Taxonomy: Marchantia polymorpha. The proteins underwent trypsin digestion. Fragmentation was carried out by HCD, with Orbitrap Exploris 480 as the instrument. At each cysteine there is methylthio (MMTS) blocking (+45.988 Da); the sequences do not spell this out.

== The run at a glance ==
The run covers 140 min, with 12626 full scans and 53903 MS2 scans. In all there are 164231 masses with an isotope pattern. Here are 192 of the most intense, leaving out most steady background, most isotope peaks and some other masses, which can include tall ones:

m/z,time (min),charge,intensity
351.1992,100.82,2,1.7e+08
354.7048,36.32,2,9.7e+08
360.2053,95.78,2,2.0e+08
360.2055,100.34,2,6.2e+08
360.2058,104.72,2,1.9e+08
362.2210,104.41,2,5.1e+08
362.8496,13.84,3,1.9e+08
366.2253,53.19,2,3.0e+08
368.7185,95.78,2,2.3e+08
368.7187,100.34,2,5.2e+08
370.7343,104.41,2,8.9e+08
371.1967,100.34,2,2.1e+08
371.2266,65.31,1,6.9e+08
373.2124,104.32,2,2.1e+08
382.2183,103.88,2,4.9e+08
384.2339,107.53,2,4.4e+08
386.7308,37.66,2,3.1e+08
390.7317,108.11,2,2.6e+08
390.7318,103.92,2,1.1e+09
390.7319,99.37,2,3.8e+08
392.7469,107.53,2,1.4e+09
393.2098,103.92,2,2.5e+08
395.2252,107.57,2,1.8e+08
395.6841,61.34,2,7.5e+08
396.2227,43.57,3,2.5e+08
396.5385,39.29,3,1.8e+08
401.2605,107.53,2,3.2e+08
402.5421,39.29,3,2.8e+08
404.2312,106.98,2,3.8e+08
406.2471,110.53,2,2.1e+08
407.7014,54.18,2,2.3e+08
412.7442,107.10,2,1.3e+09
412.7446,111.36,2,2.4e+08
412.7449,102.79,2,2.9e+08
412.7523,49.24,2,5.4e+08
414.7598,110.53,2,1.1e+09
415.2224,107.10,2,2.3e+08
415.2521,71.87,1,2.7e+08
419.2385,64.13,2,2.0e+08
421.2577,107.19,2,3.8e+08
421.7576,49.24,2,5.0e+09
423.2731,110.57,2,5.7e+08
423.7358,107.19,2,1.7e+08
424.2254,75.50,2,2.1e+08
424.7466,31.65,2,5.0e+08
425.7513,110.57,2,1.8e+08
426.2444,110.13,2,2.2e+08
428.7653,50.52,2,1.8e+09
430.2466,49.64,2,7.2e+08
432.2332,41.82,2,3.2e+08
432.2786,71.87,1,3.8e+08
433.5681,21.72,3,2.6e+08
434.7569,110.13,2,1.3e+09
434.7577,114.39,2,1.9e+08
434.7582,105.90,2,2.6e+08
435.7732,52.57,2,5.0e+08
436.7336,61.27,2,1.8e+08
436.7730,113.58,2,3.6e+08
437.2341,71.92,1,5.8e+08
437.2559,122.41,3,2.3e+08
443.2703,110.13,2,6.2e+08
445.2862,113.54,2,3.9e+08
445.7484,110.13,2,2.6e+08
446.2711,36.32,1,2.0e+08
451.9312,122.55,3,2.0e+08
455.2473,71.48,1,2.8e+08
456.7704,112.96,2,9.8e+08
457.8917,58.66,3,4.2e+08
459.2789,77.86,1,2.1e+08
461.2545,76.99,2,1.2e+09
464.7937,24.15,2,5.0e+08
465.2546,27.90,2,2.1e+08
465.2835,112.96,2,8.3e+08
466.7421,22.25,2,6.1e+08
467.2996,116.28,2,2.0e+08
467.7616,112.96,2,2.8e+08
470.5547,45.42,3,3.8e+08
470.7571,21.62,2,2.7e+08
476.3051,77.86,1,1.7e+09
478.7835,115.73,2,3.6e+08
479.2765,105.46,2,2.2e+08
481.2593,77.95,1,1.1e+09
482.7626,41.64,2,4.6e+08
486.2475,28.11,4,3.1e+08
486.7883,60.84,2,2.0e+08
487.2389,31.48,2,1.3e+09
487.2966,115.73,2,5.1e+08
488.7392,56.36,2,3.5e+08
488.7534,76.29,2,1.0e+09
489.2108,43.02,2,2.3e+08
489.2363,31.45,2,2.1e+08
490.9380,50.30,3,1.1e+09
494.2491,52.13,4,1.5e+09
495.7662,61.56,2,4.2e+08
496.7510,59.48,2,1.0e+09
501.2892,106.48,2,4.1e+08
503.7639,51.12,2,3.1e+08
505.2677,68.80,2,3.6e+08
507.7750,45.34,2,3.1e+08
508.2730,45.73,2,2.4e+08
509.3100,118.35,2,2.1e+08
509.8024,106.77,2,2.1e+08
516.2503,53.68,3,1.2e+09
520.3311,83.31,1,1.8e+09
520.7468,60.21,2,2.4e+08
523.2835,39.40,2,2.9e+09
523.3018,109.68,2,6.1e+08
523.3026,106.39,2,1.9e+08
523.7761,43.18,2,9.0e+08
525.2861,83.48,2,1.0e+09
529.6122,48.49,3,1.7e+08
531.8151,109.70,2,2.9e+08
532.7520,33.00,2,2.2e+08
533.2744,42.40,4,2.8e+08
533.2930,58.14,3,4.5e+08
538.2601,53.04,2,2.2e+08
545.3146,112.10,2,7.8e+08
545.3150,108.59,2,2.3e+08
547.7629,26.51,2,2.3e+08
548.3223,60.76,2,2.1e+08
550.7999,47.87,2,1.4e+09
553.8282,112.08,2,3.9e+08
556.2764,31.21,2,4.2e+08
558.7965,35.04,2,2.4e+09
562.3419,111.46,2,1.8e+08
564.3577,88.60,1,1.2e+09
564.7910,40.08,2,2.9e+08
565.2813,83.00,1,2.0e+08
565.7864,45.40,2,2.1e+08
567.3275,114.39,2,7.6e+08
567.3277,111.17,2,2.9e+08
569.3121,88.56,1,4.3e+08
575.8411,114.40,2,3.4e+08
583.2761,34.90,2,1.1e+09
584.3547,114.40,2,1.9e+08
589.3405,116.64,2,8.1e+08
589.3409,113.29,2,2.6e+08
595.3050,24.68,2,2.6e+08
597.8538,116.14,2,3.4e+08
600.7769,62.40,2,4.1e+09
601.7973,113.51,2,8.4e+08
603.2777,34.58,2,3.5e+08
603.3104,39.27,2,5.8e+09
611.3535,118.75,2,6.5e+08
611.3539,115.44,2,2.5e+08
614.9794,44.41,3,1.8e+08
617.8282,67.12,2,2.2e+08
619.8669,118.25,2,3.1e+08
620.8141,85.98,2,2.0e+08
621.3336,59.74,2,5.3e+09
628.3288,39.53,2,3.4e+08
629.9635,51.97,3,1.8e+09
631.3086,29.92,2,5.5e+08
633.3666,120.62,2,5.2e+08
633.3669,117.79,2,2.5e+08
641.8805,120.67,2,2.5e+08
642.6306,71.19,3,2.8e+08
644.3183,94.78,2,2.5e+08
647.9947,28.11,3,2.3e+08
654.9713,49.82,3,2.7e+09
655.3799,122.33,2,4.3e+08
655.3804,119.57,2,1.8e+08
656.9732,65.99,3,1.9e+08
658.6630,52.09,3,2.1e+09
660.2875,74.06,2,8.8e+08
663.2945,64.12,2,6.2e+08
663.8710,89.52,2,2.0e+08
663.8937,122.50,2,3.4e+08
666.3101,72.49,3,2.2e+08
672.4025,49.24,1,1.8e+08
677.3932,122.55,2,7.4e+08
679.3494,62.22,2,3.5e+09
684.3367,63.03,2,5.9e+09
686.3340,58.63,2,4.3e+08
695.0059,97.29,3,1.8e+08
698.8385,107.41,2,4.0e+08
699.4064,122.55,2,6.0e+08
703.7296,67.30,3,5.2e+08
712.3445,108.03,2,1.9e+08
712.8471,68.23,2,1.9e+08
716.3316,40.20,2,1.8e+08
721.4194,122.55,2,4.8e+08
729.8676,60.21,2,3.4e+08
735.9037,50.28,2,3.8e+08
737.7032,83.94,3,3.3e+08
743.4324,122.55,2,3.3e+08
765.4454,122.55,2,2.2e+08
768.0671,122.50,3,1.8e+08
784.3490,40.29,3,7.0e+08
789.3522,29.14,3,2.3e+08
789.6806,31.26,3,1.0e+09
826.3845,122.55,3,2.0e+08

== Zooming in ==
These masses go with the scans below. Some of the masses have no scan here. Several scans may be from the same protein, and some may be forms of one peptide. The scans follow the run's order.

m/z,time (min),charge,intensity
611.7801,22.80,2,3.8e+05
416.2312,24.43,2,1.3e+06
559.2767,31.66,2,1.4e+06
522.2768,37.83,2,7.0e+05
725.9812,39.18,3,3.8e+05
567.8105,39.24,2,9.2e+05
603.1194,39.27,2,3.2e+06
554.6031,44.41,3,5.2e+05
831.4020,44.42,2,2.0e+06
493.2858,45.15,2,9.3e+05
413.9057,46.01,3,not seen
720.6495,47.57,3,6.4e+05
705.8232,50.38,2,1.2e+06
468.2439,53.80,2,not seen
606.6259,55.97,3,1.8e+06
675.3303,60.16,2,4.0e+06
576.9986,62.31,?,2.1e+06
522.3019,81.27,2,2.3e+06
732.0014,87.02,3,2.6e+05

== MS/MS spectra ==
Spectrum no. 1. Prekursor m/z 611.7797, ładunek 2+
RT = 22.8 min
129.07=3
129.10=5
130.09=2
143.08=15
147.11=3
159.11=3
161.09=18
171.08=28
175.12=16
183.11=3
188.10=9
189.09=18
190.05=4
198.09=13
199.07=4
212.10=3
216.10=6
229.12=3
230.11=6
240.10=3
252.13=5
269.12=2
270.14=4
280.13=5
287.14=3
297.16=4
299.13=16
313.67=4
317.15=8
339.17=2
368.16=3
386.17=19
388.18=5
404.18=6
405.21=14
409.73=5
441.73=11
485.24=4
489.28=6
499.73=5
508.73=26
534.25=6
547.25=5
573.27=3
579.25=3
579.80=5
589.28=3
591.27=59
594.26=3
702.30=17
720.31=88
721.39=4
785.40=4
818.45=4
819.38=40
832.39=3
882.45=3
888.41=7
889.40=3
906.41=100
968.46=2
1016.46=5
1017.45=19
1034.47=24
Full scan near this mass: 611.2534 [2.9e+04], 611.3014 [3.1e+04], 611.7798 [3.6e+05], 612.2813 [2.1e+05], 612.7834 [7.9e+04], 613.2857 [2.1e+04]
Ion assignments: 175.12 is y1 | 405.21 is y3 | 534.25 is y4 | 591.27 is y5 | 720.31 is y6 | 819.38 is y7 | 906.41 is y8 | 1034.47 is y9 | 189.09 is b2 | 317.15 is b3 | 404.18 is b4 | 287.14 is y2-NH3 | 388.18 is y3-NH3 | 573.27 is y5-H2O | 702.30 is y6-H2O | 888.41 is y8-H2O | 1016.46 is y9-H2O | 1017.45 is y9-NH3 | 508.73 is y9-H2O^2 | 171.08 is b2-H2O | 299.13 is b3-H2O | 386.17 is b4-H2O | 485.24 is b5-H2O | 161.09 is a2 | 188.10 is internal QS-CO | 198.09 is internal QS-H2O | 212.10 is internal TQ-H2O | 216.10 is internal QS | 229.12 is internal VE | 230.11 is internal TQ
Hits:
* STQSVEGETER, 0.99
Protein: AAA+ ATPase domain-containing protein (AXG93_4003s1070, A0A176WBU5)

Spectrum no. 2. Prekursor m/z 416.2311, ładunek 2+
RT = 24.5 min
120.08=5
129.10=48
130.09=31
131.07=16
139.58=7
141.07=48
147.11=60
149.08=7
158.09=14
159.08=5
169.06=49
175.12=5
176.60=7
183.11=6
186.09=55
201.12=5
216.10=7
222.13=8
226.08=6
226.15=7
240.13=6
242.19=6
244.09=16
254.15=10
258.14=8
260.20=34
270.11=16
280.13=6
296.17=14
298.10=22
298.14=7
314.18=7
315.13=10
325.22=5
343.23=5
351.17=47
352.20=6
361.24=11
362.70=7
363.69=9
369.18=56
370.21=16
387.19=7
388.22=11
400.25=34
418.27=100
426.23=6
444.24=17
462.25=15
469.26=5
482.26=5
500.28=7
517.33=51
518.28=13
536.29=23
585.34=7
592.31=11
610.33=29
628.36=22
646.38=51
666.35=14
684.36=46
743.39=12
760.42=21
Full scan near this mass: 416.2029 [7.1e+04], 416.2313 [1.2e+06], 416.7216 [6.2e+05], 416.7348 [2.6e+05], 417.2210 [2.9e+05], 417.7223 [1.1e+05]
Ion assignments: 147.11 is y1 | 260.20 is y2 | 361.24 is y3 | 418.27 is y4 | 517.33 is y5 | 646.38 is y6 | 760.42 is y7 | 186.09 is b2 | 315.13 is b3 | 129.10 is y1-H2O | 130.09 is y1-NH3 | 242.19 is y2-H2O | 343.23 is y3-H2O | 400.25 is y4-H2O | 201.12 is y4-NH3^2 | 628.36 is y6-H2O | 743.39 is y7-NH3 | 169.06 is b2-NH3 | 298.10 is b3-NH3 | 158.09 is a2 | 141.07 is internal GT-H2O | 159.08 is internal GT | 216.10 is internal NE-CO | 226.08 is internal NE-H2O | 240.13 is internal VGT-H2O | 244.09 is internal NE | 258.14 is internal VGT | 387.19 is internal EVGT
Hits:
* ANEVGTIK, 0.99
Protein: AAA+ ATPase domain-containing protein (AXG93_4003s1070, A0A176WBU5)

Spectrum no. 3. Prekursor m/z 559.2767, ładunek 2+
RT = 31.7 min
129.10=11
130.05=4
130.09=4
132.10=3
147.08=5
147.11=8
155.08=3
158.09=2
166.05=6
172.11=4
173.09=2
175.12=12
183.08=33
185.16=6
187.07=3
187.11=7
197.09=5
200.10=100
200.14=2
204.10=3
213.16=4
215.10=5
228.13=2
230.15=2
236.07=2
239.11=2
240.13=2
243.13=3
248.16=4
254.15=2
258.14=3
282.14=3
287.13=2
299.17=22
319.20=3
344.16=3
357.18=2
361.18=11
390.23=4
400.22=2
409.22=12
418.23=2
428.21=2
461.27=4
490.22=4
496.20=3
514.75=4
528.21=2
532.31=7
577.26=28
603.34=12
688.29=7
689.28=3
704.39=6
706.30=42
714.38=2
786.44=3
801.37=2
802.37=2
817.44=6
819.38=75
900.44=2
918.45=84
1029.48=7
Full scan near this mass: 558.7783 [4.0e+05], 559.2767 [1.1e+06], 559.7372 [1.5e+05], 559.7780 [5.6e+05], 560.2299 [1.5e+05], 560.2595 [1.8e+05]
Ion assignments: 175.12 is y1 | 361.18 is y3 | 490.22 is y4 | 577.26 is y5 | 706.30 is y6 | 819.38 is y7 | 918.45 is y8 | 200.10 is b2 | 299.17 is b3 | 158.09 is y1-NH3 | 287.13 is y2-NH3 | 344.16 is y3-NH3 | 688.29 is y6-H2O | 801.37 is y7-H2O | 900.44 is y8-H2O | 1029.48 is y9-NH3 | 514.75 is y9-H2O^2 | 183.08 is b2-NH3 | 282.14 is b3-NH3 | 172.11 is a2 | 185.16 is internal VL-CO | 187.07 is internal EG | 200.14 is internal QV-CO | 213.16 is internal VL | 228.13 is internal QV | 243.13 is internal LE
Hits:
* AQVLESEGER, 0.99
Protein: Band 7 domain-containing protein (AXG93_4485s1080, A0A176WH56)

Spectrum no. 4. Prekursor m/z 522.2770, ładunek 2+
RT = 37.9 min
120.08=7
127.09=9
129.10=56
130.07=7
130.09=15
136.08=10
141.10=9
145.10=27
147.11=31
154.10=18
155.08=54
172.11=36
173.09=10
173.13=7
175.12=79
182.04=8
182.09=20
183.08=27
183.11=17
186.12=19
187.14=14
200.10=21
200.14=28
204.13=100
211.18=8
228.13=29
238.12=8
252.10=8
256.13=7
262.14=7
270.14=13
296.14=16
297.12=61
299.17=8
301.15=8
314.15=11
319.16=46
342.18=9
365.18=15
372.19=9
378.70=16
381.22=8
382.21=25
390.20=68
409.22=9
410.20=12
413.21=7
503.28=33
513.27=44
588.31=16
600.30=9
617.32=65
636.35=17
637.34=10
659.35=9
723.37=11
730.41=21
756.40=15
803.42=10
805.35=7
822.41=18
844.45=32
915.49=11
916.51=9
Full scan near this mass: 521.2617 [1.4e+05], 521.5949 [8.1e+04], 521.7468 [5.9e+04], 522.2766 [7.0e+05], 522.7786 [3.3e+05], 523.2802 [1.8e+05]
Ion assignments: 147.11 is y1 | 204.13 is y2 | 319.16 is y3 | 390.20 is y4 | 503.28 is y5 | 617.32 is y6 | 730.41 is y7 | 844.45 is y8 | 915.49 is y9 | 200.10 is b2 | 314.15 is b3 | 129.10 is y1-H2O | 130.09 is y1-NH3 | 186.12 is y2-H2O | 301.15 is y3-H2O | 372.19 is y4-H2O | 600.30 is y6-NH3 | 182.09 is b2-H2O | 183.08 is b2-NH3 | 296.14 is b3-H2O | 297.12 is b3-NH3 | 409.22 is b4-H2O | 410.20 is b4-NH3 | 636.35 is b6-H2O | 822.41 is b8-H2O | 172.11 is a2 | 513.27 is prec-H2O^2 | 200.14 is internal NI-CO | 228.13 is internal NI | 299.17 is internal ANI | 342.18 is internal NIN | 413.21 is internal ANIN
Hits:
* QANINIADGK, 0.99
Protein: Band 7 domain-containing protein (AXG93_4485s1080, A0A176WH56)

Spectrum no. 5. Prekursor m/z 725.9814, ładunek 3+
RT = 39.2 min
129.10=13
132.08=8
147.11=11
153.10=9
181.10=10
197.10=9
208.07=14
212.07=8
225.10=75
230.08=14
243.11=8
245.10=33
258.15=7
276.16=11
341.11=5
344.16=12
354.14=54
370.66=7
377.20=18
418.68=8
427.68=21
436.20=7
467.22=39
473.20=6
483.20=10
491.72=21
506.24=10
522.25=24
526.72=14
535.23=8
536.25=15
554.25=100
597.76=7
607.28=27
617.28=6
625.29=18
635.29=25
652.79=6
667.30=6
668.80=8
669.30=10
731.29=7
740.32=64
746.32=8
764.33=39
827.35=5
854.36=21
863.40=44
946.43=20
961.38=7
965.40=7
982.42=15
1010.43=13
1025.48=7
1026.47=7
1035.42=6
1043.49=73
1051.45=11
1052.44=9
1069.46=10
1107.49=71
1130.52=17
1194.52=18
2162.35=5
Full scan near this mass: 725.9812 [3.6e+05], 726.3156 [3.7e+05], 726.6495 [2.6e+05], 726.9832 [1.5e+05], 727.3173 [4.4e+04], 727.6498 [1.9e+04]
Ion assignments: 147.11 is y1 | 276.16 is y2 | 377.20 is y3 | 506.24 is y4 | 635.29 is y5 | 764.33 is y6 | 863.40 is y7 | 1010.43 is y8 | 1107.49 is y9 | 1194.52 is y10 | 597.76 is y10^2 | 225.10 is b2 | 354.14 is b3 | 467.22 is b4 | 625.29 is b6 | 740.32 is b7 | 370.66 is b7^2 | 854.36 is b8 | 427.68 is b8^2 | 982.42 is b9 | 491.72 is b9^2 | 1069.46 is b10 | 535.23 is b10^2 | 129.10 is y1-H2O | 258.15 is y2-H2O | 617.28 is y5-H2O | 746.32 is y6-H2O | 946.43 is y8-CH4SO | 1043.49 is y9-CH4SO | 1130.52 is y10-CH4SO | 652.79 is y11-H2O^2 | 536.25 is b5-H2O | 607.28 is b6-H2O | 418.68 is b8-H2O^2 | 965.40 is b9-NH3 | 483.20 is b9-NH3^2 | 1051.45 is b10-H2O | 1052.44 is b10-NH3 | 526.72 is b10-NH3^2 | 197.10 is a2 | 230.08 is internal DN | 243.11 is internal NQ | 245.10 is internal PM[Oxidation] | 344.16 is internal PM[Oxidation]V | 473.20 is internal PM[Oxidation]VE | 731.29 is internal PM[Oxidation]VEEE
Hits:
* SHELSADNQSPM[Oxidation]VEEETEK, 0.99
Protein: AAA+ ATPase domain-containing protein (AXG93_4003s1070, A0A176WBU5)

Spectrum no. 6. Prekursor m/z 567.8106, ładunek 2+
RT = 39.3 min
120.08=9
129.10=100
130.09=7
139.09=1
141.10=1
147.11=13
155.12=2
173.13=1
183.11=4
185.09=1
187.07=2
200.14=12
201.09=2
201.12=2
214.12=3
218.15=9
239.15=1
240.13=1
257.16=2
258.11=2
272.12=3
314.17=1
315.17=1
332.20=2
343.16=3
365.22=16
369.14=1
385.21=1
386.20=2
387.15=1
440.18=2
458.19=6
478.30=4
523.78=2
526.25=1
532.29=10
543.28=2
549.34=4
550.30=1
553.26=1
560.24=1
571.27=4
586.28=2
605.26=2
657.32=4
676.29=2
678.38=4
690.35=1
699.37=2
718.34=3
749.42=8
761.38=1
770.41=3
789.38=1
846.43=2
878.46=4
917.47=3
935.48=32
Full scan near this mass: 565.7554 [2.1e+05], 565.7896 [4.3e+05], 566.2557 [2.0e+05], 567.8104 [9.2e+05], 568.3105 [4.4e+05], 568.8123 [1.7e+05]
Ion assignments: 147.11 is y1 | 218.15 is y2 | 365.22 is y3 | 478.30 is y4 | 549.34 is y5 | 678.38 is y6 | 749.42 is y7 | 878.46 is y8 | 935.48 is y9 | 532.29 is y10^2 | 200.14 is b2 | 257.16 is b3 | 386.20 is b4 | 586.28 is b6 | 657.32 is b7 | 770.41 is b8 | 917.47 is b9 | 129.10 is y1-H2O | 130.09 is y1-NH3 | 201.12 is y2-NH3 | 523.78 is y10-NH3^2 | 183.11 is b2-NH3 | 239.15 is b3-H2O | 240.13 is b3-NH3 | 187.07 is internal GE | 201.09 is internal EA | 258.11 is internal GEA | 272.12 is internal AEA | 314.17 is internal EAI | 315.17 is internal KGE | 332.20 is internal AIF | 385.21 is internal AEAI | 387.15 is internal GEAE | 120.08 is F immonium
Hits:
* AKGEAEAIFAK, 0.99
Protein: Band 7 domain-containing protein (AXG93_4485s1080, A0A176WH56)

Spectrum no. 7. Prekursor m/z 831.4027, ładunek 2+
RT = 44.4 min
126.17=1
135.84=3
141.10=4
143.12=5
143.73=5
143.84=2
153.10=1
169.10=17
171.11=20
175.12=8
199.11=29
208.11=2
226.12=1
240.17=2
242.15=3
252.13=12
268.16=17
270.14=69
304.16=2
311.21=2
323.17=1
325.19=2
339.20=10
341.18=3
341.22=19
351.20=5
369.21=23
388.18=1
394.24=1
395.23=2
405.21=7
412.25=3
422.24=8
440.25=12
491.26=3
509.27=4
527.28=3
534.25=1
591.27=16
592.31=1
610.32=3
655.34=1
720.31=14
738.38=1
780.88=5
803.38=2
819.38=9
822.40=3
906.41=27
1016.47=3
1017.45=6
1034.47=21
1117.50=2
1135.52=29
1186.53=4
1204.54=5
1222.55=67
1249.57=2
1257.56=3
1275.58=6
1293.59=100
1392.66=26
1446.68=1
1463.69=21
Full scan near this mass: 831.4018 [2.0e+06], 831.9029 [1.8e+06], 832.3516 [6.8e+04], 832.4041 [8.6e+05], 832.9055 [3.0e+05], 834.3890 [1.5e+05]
Against scan 1, this peptide measures about 439.25 Da heavier. The peaks in common include scan 1's y1, y3, y4, y5, y6, y7, y8 and y9.
Ion assignments: 175.12 is y1 | 304.16 is y2 | 405.21 is y3 | 534.25 is y4 | 591.27 is y5 | 720.31 is y6 | 819.38 is y7 | 906.41 is y8 | 1034.47 is y9 | 1135.52 is y10 | 1222.55 is y11 | 1293.59 is y12 | 1392.66 is y13 | 1463.69 is y14 | 780.88 is y15^2 | 199.11 is b2 | 270.14 is b3 | 369.21 is b4 | 440.25 is b5 | 527.28 is b6 | 388.18 is y3-NH3 | 1016.47 is y9-H2O | 1017.45 is y9-NH3 | 1117.50 is y10-H2O | 1204.54 is y11-H2O | 1275.58 is y12-H2O | 252.13 is b3-H2O | 351.20 is b4-H2O | 422.24 is b5-H2O | 509.27 is b6-H2O | 610.32 is b7-H2O | 738.38 is b8-H2O | 171.11 is a2 | 242.15 is a3 | 341.22 is a4 | 412.25 is a5 | 822.40 is prec-H2O^2 | 141.10 is internal PA-CO | 169.10 is internal PA | 268.16 is internal PAV | 339.20 is internal PAVA
Hits:
* TPAVASTQSVEGETER, 0.99
Protein: AAA+ ATPase domain-containing protein (AXG93_4003s1070, A0A176WBU5)

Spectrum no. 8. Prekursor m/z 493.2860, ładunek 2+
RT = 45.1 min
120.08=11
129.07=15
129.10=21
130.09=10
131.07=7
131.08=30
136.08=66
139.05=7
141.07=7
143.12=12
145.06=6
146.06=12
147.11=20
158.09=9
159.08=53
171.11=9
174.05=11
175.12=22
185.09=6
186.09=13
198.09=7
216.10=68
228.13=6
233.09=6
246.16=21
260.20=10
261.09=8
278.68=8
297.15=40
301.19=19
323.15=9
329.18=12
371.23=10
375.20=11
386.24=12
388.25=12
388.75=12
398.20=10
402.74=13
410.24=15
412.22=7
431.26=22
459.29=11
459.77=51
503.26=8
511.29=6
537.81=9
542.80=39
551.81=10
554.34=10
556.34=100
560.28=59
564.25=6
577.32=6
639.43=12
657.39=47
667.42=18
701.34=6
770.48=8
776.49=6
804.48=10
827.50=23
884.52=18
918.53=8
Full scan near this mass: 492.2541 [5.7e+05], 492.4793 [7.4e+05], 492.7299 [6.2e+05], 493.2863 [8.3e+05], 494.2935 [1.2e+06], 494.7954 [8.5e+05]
Ion assignments: 147.11 is y1 | 260.20 is y2 | 388.25 is y3 | 459.29 is y4 | 556.34 is y5 | 278.68 is y5^2 | 657.39 is y6 | 770.48 is y7 | 827.50 is y8 | 884.52 is y9 | 159.08 is b2 | 216.10 is b3 | 329.18 is b4 | 129.10 is y1-H2O | 130.09 is y1-NH3 | 371.23 is y3-NH3 | 141.07 is b2-H2O | 198.09 is b3-H2O | 412.22 is b5-H2O | 131.08 is a2 | 301.19 is a4 | 228.13 is internal GGL | 297.15 is internal PAQ | 398.20 is internal TPAQ | 410.24 is internal PAQL
Hits:
* TGGLTPAQLK, 0.99
Protein: AAA+ ATPase domain-containing protein (AXG93_4003s1070, A0A176WBU5)

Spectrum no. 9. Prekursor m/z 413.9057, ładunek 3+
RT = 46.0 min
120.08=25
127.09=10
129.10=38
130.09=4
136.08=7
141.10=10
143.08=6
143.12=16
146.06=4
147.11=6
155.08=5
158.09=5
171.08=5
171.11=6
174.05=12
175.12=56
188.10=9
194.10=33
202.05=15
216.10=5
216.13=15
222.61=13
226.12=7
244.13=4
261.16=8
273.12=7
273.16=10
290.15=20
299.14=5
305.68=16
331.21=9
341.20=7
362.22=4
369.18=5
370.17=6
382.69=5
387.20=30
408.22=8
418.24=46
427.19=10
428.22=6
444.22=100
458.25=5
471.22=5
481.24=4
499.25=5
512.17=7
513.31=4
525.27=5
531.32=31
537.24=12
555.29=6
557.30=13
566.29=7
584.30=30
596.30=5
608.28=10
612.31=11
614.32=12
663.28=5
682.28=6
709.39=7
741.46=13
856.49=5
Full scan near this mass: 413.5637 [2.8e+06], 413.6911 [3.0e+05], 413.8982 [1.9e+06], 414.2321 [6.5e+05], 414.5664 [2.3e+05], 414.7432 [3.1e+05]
Ion assignments: 175.12 is y1 | 331.21 is y3 | 418.24 is y4 | 531.32 is y5 | 741.46 is y7 | 856.49 is y8 | 499.25 is b5 | 596.30 is b6 | 709.39 is b7 | 158.09 is y1-NH3 | 481.24 is b5-H2O | 141.10 is a2 | 226.12 is internal SGV-H2O | 244.13 is internal SGV | 525.27 is internal PSKDP
Hits:
* APSKDPLLSGVR, 0.99
Protein: Uncharacterized protein (AXG93_2294s1060, A0A176WG70)

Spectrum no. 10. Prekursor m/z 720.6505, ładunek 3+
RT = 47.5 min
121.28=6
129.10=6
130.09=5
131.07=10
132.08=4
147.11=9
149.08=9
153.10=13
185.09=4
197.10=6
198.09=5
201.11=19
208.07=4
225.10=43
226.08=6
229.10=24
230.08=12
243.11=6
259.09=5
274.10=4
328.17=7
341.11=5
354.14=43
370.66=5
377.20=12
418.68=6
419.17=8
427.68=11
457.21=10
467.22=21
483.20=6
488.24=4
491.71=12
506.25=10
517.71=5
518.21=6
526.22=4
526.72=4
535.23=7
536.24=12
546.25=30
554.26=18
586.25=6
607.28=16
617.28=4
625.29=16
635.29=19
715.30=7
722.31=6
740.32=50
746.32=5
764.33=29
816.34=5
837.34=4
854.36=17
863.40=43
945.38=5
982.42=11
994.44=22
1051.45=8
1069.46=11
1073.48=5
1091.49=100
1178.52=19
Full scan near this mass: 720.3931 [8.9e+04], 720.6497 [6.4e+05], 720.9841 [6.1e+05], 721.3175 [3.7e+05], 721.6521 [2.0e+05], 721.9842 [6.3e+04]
Relative to scan 5, the neutral mass is about 15.99 Da lighter. Recurring here: that scan's b10, b10^2, y1, y3, y4, y5, y6 and y7. Shifted by that mass: scan 5's y8 to 994.44, y9 to 1091.49, y10 to 1178.52.
Ion assignments: 147.11 is y1 | 377.20 is y3 | 506.25 is y4 | 635.29 is y5 | 764.33 is y6 | 863.40 is y7 | 994.44 is y8 | 1091.49 is y9 | 546.25 is y9^2 | 1178.52 is y10 | 225.10 is b2 | 354.14 is b3 | 467.22 is b4 | 554.26 is b5 | 625.29 is b6 | 740.32 is b7 | 370.66 is b7^2 | 854.36 is b8 | 427.68 is b8^2 | 982.42 is b9 | 491.71 is b9^2 | 1069.46 is b10 | 535.23 is b10^2 | 129.10 is y1-H2O | 130.09 is y1-NH3 | 488.24 is y4-H2O | 617.28 is y5-H2O | 746.32 is y6-H2O | 1073.48 is y9-H2O | 536.24 is b5-H2O | 607.28 is b6-H2O | 722.31 is b7-H2O | 837.34 is b8-NH3 | 418.68 is b8-H2O^2 | 419.17 is b8-NH3^2 | 483.20 is b9-NH3^2 | 1051.45 is b10-H2O | 526.22 is b10-H2O^2 | 526.72 is b10-NH3^2 | 197.10 is a2 | 185.09 is internal SP | 201.11 is internal PM-CO | 229.10 is internal PM | 230.08 is internal DN | 243.11 is internal NQ | 259.09 is internal EE | 274.10 is internal SAD | 328.17 is internal PMV | 457.21 is internal PMVE | 586.25 is internal PMVEE | 715.30 is internal PMVEEE
Hits:
* SHELSADNQSPMVEEETEK, 0.99
Protein: AAA+ ATPase domain-containing protein (AXG93_4003s1070, A0A176WBU5)

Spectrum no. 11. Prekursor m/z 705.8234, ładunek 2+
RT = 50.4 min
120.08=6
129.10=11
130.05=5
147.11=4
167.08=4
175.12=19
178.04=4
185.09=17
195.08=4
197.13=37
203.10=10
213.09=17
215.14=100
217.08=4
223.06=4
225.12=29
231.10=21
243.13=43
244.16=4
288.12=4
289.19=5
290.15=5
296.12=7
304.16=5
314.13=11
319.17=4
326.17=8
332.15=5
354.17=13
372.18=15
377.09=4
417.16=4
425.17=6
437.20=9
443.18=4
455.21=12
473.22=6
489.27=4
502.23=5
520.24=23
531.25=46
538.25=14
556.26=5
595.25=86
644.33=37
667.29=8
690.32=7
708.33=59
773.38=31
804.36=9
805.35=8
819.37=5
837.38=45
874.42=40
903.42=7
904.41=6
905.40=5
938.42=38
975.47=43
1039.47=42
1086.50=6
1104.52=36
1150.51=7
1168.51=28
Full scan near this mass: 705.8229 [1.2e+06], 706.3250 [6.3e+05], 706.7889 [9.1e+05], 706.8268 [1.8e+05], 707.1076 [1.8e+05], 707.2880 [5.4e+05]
Ion assignments: 175.12 is y1 | 304.16 is y2 | 595.25 is y5 | 708.33 is y6 | 837.38 is y7 | 938.42 is y8 | 1039.47 is y9 | 520.24 is y9^2 | 1168.51 is y10 | 243.13 is b2 | 372.18 is b3 | 473.22 is b4 | 531.25 is y5-CH4SO | 644.33 is y6-CH4SO | 690.32 is y6-H2O | 773.38 is y7-CH4SO | 819.37 is y7-H2O | 874.42 is y8-CH4SO | 975.47 is y9-CH4SO | 1104.52 is y10-CH4SO | 1150.51 is y10-H2O | 225.12 is b2-H2O | 354.17 is b3-H2O | 455.21 is b4-H2O | 556.26 is b5-H2O | 215.14 is a2 | 185.09 is internal TT-H2O | 203.10 is internal TT | 213.09 is internal ET-H2O | 231.10 is internal ET | 314.13 is internal ETT-H2O | 332.15 is internal ETT
Hits:
* ELETTELGSM[Oxidation]ER, 0.99
Protein: AAA+ ATPase domain-containing protein (AXG93_4003s1070, A0A176WBU5)

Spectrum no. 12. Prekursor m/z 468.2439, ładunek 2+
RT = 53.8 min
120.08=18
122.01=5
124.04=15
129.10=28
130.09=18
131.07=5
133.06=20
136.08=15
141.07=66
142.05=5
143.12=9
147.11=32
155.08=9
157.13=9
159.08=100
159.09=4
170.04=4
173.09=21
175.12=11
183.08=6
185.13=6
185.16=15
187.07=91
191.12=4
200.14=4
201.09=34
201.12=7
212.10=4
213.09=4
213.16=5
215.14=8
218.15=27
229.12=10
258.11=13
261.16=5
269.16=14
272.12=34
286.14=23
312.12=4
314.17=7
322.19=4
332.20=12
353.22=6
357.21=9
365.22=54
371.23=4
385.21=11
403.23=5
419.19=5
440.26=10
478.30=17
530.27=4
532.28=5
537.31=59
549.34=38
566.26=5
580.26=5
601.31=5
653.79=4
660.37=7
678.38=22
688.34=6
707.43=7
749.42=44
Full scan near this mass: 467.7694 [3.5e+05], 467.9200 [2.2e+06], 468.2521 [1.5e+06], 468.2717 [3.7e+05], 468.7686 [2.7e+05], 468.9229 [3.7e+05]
Relative to scan 6, the neutral mass is about 199.13 Da lighter. Recurring here: that scan's y1, y2, y3, y4, y5, y6 and y7. Moved by the same mass: scan 6's b4 to 187.07 (b2 here).
Ion assignments: 147.11 is y1 | 218.15 is y2 | 365.22 is y3 | 478.30 is y4 | 549.34 is y5 | 678.38 is y6 | 749.42 is y7 | 187.07 is b2 | 258.11 is b3 | 129.10 is y1-H2O | 130.09 is y1-NH3 | 200.14 is y2-H2O | 201.12 is y2-NH3 | 660.37 is y6-H2O | 159.08 is a2 | 157.13 is internal AI-CO | 173.09 is internal EA-CO | 183.08 is internal EA-H2O | 185.13 is internal AI | 201.09 is internal EA | 261.16 is internal IF | 272.12 is internal AEA | 314.17 is internal EAI | 332.20 is internal AIF | 385.21 is internal AEAI | 403.23 is internal AIFA | 120.08 is F immonium
Hits:
* GEAEAIFAK, 0.99
Protein: Band 7 domain-containing protein (AXG93_4485s1080, A0A176WH56)

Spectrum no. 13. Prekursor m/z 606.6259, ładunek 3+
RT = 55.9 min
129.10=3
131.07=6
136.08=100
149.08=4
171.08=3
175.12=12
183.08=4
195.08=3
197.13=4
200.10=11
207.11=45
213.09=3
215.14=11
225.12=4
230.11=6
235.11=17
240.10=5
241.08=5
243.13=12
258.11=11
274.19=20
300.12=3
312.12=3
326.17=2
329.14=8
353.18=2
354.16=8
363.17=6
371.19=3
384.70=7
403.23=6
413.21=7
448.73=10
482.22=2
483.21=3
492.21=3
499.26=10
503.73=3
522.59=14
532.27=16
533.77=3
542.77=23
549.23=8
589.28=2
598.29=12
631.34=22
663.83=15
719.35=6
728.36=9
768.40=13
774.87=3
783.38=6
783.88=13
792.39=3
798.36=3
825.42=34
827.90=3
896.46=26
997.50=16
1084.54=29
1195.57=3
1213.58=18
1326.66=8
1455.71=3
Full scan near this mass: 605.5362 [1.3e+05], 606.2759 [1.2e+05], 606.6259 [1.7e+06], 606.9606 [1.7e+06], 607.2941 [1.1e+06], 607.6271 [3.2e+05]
Ion assignments: 175.12 is y1 | 274.19 is y2 | 403.23 is y3 | 532.27 is y4 | 631.34 is y5 | 768.40 is y6 | 384.70 is y6^2 | 825.42 is y7 | 413.21 is y7^2 | 896.46 is y8 | 448.73 is y8^2 | 997.50 is y9 | 499.26 is y9^2 | 1084.54 is y10 | 542.77 is y10^2 | 1213.58 is y11 | 1326.66 is y12 | 663.83 is y12^2 | 1455.71 is y13 | 728.36 is y13^2 | 792.39 is y14^2 | 827.90 is y15^2 | 235.11 is b2 | 363.17 is b3 | 492.21 is b4 | 533.77 is y10-H2O^2 | 1195.57 is y11-H2O | 598.29 is y11-H2O^2 | 719.35 is y13-H2O^2 | 783.38 is y14-H2O^2 | 783.88 is y14-NH3^2 | 207.11 is a2 | 200.10 is internal AQ | 215.14 is internal EL-CO | 225.12 is internal EL-H2O | 230.11 is internal TAG | 240.10 is internal QE-H2O | 243.13 is internal EL | 258.11 is internal QE | 329.14 is internal AQE | 353.18 is internal QEL-H2O | 371.19 is internal QEL | 136.08 is Y immonium
Hits:
* YAQELESTAGHVEEVR, 0.99
Protein: AAA+ ATPase domain-containing protein (AXG93_4003s1070, A0A176WBU5)

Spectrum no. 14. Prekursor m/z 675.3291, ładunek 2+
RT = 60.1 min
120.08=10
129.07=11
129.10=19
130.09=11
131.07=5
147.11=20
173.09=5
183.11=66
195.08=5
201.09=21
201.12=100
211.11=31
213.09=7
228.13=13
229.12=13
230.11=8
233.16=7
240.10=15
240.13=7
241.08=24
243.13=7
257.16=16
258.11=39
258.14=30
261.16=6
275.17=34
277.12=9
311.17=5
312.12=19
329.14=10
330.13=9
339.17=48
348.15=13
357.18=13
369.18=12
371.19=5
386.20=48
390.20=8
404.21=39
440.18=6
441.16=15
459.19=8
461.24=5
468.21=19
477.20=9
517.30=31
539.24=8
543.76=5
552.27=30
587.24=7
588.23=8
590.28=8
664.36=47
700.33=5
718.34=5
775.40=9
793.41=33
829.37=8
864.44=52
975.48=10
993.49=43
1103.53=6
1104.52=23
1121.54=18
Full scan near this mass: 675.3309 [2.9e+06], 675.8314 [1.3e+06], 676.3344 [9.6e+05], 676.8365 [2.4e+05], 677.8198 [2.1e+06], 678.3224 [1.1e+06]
Ion assignments: 147.11 is y1 | 275.17 is y2 | 404.21 is y3 | 517.30 is y4 | 664.36 is y5 | 793.41 is y6 | 864.44 is y7 | 993.49 is y8 | 1121.54 is y9 | 229.12 is b2 | 357.18 is b3 | 129.10 is y1-H2O | 130.09 is y1-NH3 | 257.16 is y2-H2O | 258.14 is y2-NH3 | 386.20 is y3-H2O | 775.40 is y6-H2O | 975.48 is y8-H2O | 1103.53 is y9-H2O | 1104.52 is y9-NH3 | 552.27 is y9-H2O^2 | 211.11 is b2-H2O | 339.17 is b3-H2O | 468.21 is b4-H2O | 539.24 is b5-H2O | 201.12 is a2 | 173.09 is internal EA-CO | 201.09 is internal EA | 228.13 is internal VQ | 230.11 is internal QE-CO | 233.16 is internal FI-CO | 240.10 is internal QE-H2O | 243.13 is internal IE | 258.11 is internal QE | 261.16 is internal FI | 277.12 is internal EF | 312.12 is internal EAE-H2O | 329.14 is internal QEA | 330.13 is internal EAE | 348.15 is internal AEF | 371.19 is internal IEQ | 390.20 is internal EFI | 461.24 is internal AEFI | 477.20 is internal EAEF | 120.08 is F immonium
Hits:
* EVQEAEFIEQK, 0.99
Protein: AAA+ ATPase domain-containing protein (AXG93_4003s1070, A0A176WBU5)

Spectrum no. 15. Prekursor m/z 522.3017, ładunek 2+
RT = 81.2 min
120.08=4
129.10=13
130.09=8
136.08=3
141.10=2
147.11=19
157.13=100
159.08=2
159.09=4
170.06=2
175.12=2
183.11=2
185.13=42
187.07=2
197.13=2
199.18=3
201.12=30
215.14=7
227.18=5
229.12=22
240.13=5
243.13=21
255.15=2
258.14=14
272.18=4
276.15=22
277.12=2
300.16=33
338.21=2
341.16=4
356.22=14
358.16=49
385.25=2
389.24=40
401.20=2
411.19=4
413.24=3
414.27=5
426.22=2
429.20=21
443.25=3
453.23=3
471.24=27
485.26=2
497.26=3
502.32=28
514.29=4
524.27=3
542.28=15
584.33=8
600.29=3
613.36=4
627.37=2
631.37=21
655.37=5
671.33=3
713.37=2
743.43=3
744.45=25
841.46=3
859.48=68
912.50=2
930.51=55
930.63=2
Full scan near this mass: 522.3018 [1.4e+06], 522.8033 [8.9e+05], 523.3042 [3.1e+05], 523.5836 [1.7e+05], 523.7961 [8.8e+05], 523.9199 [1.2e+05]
Ion assignments: 147.11 is y1 | 276.15 is y2 | 389.24 is y3 | 502.32 is y4 | 631.37 is y5 | 744.45 is y6 | 859.48 is y7 | 930.51 is y8 | 185.13 is b2 | 300.16 is b3 | 413.24 is b4 | 542.28 is b5 | 655.37 is b6 | 129.10 is y1-H2O | 130.09 is y1-NH3 | 258.14 is y2-H2O | 613.36 is y5-H2O | 841.46 is y7-H2O | 912.50 is y8-H2O | 524.27 is b5-H2O | 157.13 is a2 | 385.25 is a4 | 514.29 is a5 | 627.37 is a6 | 159.08 is internal AD-CO | 187.07 is internal AD | 199.18 is internal IL-CO | 201.12 is internal DL-CO | 215.14 is internal LE-CO | 227.18 is internal IL | 229.12 is internal DL | 243.13 is internal LE | 338.21 is internal LEI-H2O | 356.22 is internal LEI | 358.16 is internal DLE | 429.20 is internal ADLE | 471.24 is internal DLEI | 485.26 is internal EILE
Hits:
* LADLEILEK, 0.95
Protein: AAA+ ATPase domain-containing protein (AXG93_4003s1070, A0A176WBU5)

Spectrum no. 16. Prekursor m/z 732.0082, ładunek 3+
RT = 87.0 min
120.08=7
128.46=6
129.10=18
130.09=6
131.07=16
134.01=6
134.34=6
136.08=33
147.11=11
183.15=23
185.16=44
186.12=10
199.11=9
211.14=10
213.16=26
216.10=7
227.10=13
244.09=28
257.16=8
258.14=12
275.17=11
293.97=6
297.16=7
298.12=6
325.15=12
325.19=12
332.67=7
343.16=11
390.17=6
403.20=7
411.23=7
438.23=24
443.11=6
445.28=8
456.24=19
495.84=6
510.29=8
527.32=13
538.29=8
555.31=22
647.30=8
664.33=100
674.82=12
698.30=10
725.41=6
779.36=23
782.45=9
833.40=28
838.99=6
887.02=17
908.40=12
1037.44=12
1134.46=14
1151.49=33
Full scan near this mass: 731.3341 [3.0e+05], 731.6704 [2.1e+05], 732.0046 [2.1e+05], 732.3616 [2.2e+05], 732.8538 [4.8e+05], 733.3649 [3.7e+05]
Ion assignments: 147.11 is y1 | 275.17 is y2 | 438.23 is y3 | 664.33 is y5 | 332.67 is y5^2 | 779.36 is y6 | 908.40 is y7 | 1037.44 is y8 | 1151.49 is y9 | 213.16 is b2 | 456.24 is b4 | 555.31 is b5 | 833.40 is b7 | 129.10 is y1-H2O | 130.09 is y1-NH3 | 257.16 is y2-H2O | 258.14 is y2-NH3 | 647.30 is y5-NH3 | 1134.46 is y9-NH3 | 538.29 is b5-NH3 | 185.16 is a2 | 527.32 is a5 | 183.15 is internal PL-CO | 199.11 is internal PE-CO | 211.14 is internal PL | 216.10 is internal EN-CO | 227.10 is internal PE | 244.09 is internal EN | 325.15 is internal VEN-H2O | 325.19 is internal PLN | 343.16 is internal VEN | 390.17 is internal PEY | 698.30 is internal PLNEED | 136.08 is Y immonium
Hits:
* LVENVYDPLNEEDPEYQK, 0.99
Protein: AAA+ ATPase domain-containing protein (AXG93_4003s1070, A0A176WBU5)

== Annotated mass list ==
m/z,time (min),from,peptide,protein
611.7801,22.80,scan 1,STQSVEGETER,AAA+ ATPase domain-containing protein (A0A176WBU5)
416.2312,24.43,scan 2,ANEVGTIK,AAA+ ATPase domain-containing protein (A0A176WBU5)
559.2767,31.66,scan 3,AQVLESEGER,Band 7 domain-containing protein (A0A176WH56)
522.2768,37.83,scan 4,QANINIADGK,Band 7 domain-containing protein (A0A176WH56)
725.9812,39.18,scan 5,SHELSADNQSPM[Oxidation]VEEETEK,AAA+ ATPase domain-containing protein (A0A176WBU5)
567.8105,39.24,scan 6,AKGEAEAIFAK,Band 7 domain-containing protein (A0A176WH56)
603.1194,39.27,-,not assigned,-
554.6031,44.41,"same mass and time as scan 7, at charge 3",TPAVASTQSVEGETER,AAA+ ATPase domain-containing protein (A0A176WBU5)
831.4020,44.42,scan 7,TPAVASTQSVEGETER,AAA+ ATPase domain-containing protein (A0A176WBU5)
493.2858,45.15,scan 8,TGGLTPAQLK,AAA+ ATPase domain-containing protein (A0A176WBU5)
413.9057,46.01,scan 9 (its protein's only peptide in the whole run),APSKDPLLSGVR,Uncharacterized protein (A0A176WG70) (rests on one peptide)
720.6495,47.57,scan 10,SHELSADNQSPMVEEETEK,AAA+ ATPase domain-containing protein (A0A176WBU5)
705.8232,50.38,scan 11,ELETTELGSM[Oxidation]ER,AAA+ ATPase domain-containing protein (A0A176WBU5)
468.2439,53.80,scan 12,GEAEAIFAK,Band 7 domain-containing protein (A0A176WH56)
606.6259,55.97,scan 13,YAQELESTAGHVEEVR,AAA+ ATPase domain-containing protein (A0A176WBU5)
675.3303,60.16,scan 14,EVQEAEFIEQK,AAA+ ATPase domain-containing protein (A0A176WBU5)
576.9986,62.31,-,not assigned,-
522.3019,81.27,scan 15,LADLEILEK,AAA+ ATPase domain-containing protein (A0A176WBU5)
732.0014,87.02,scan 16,LVENVYDPLNEEDPEYQK,AAA+ ATPase domain-containing protein (A0A176WBU5)

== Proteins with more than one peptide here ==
- Scans 1, 2, 5, 7, 8, 10, 11, 13, 14, 15 and 16: 10 peptides of AAA+ ATPase domain-containing protein (AXG93_4003s1070, A0A176WBU5). These scans cover residues 260-275, 284-302, 310-329, 355-362, 395-406, 456-471, 525-542 and 1108-1117 of its 1439 residues.
- Scans 3, 4, 6 and 12: 4 peptides of Band 7 domain-containing protein (AXG93_4485s1080, A0A176WH56). These scans cover residues 324-343 and 362-372 of its 528 residues.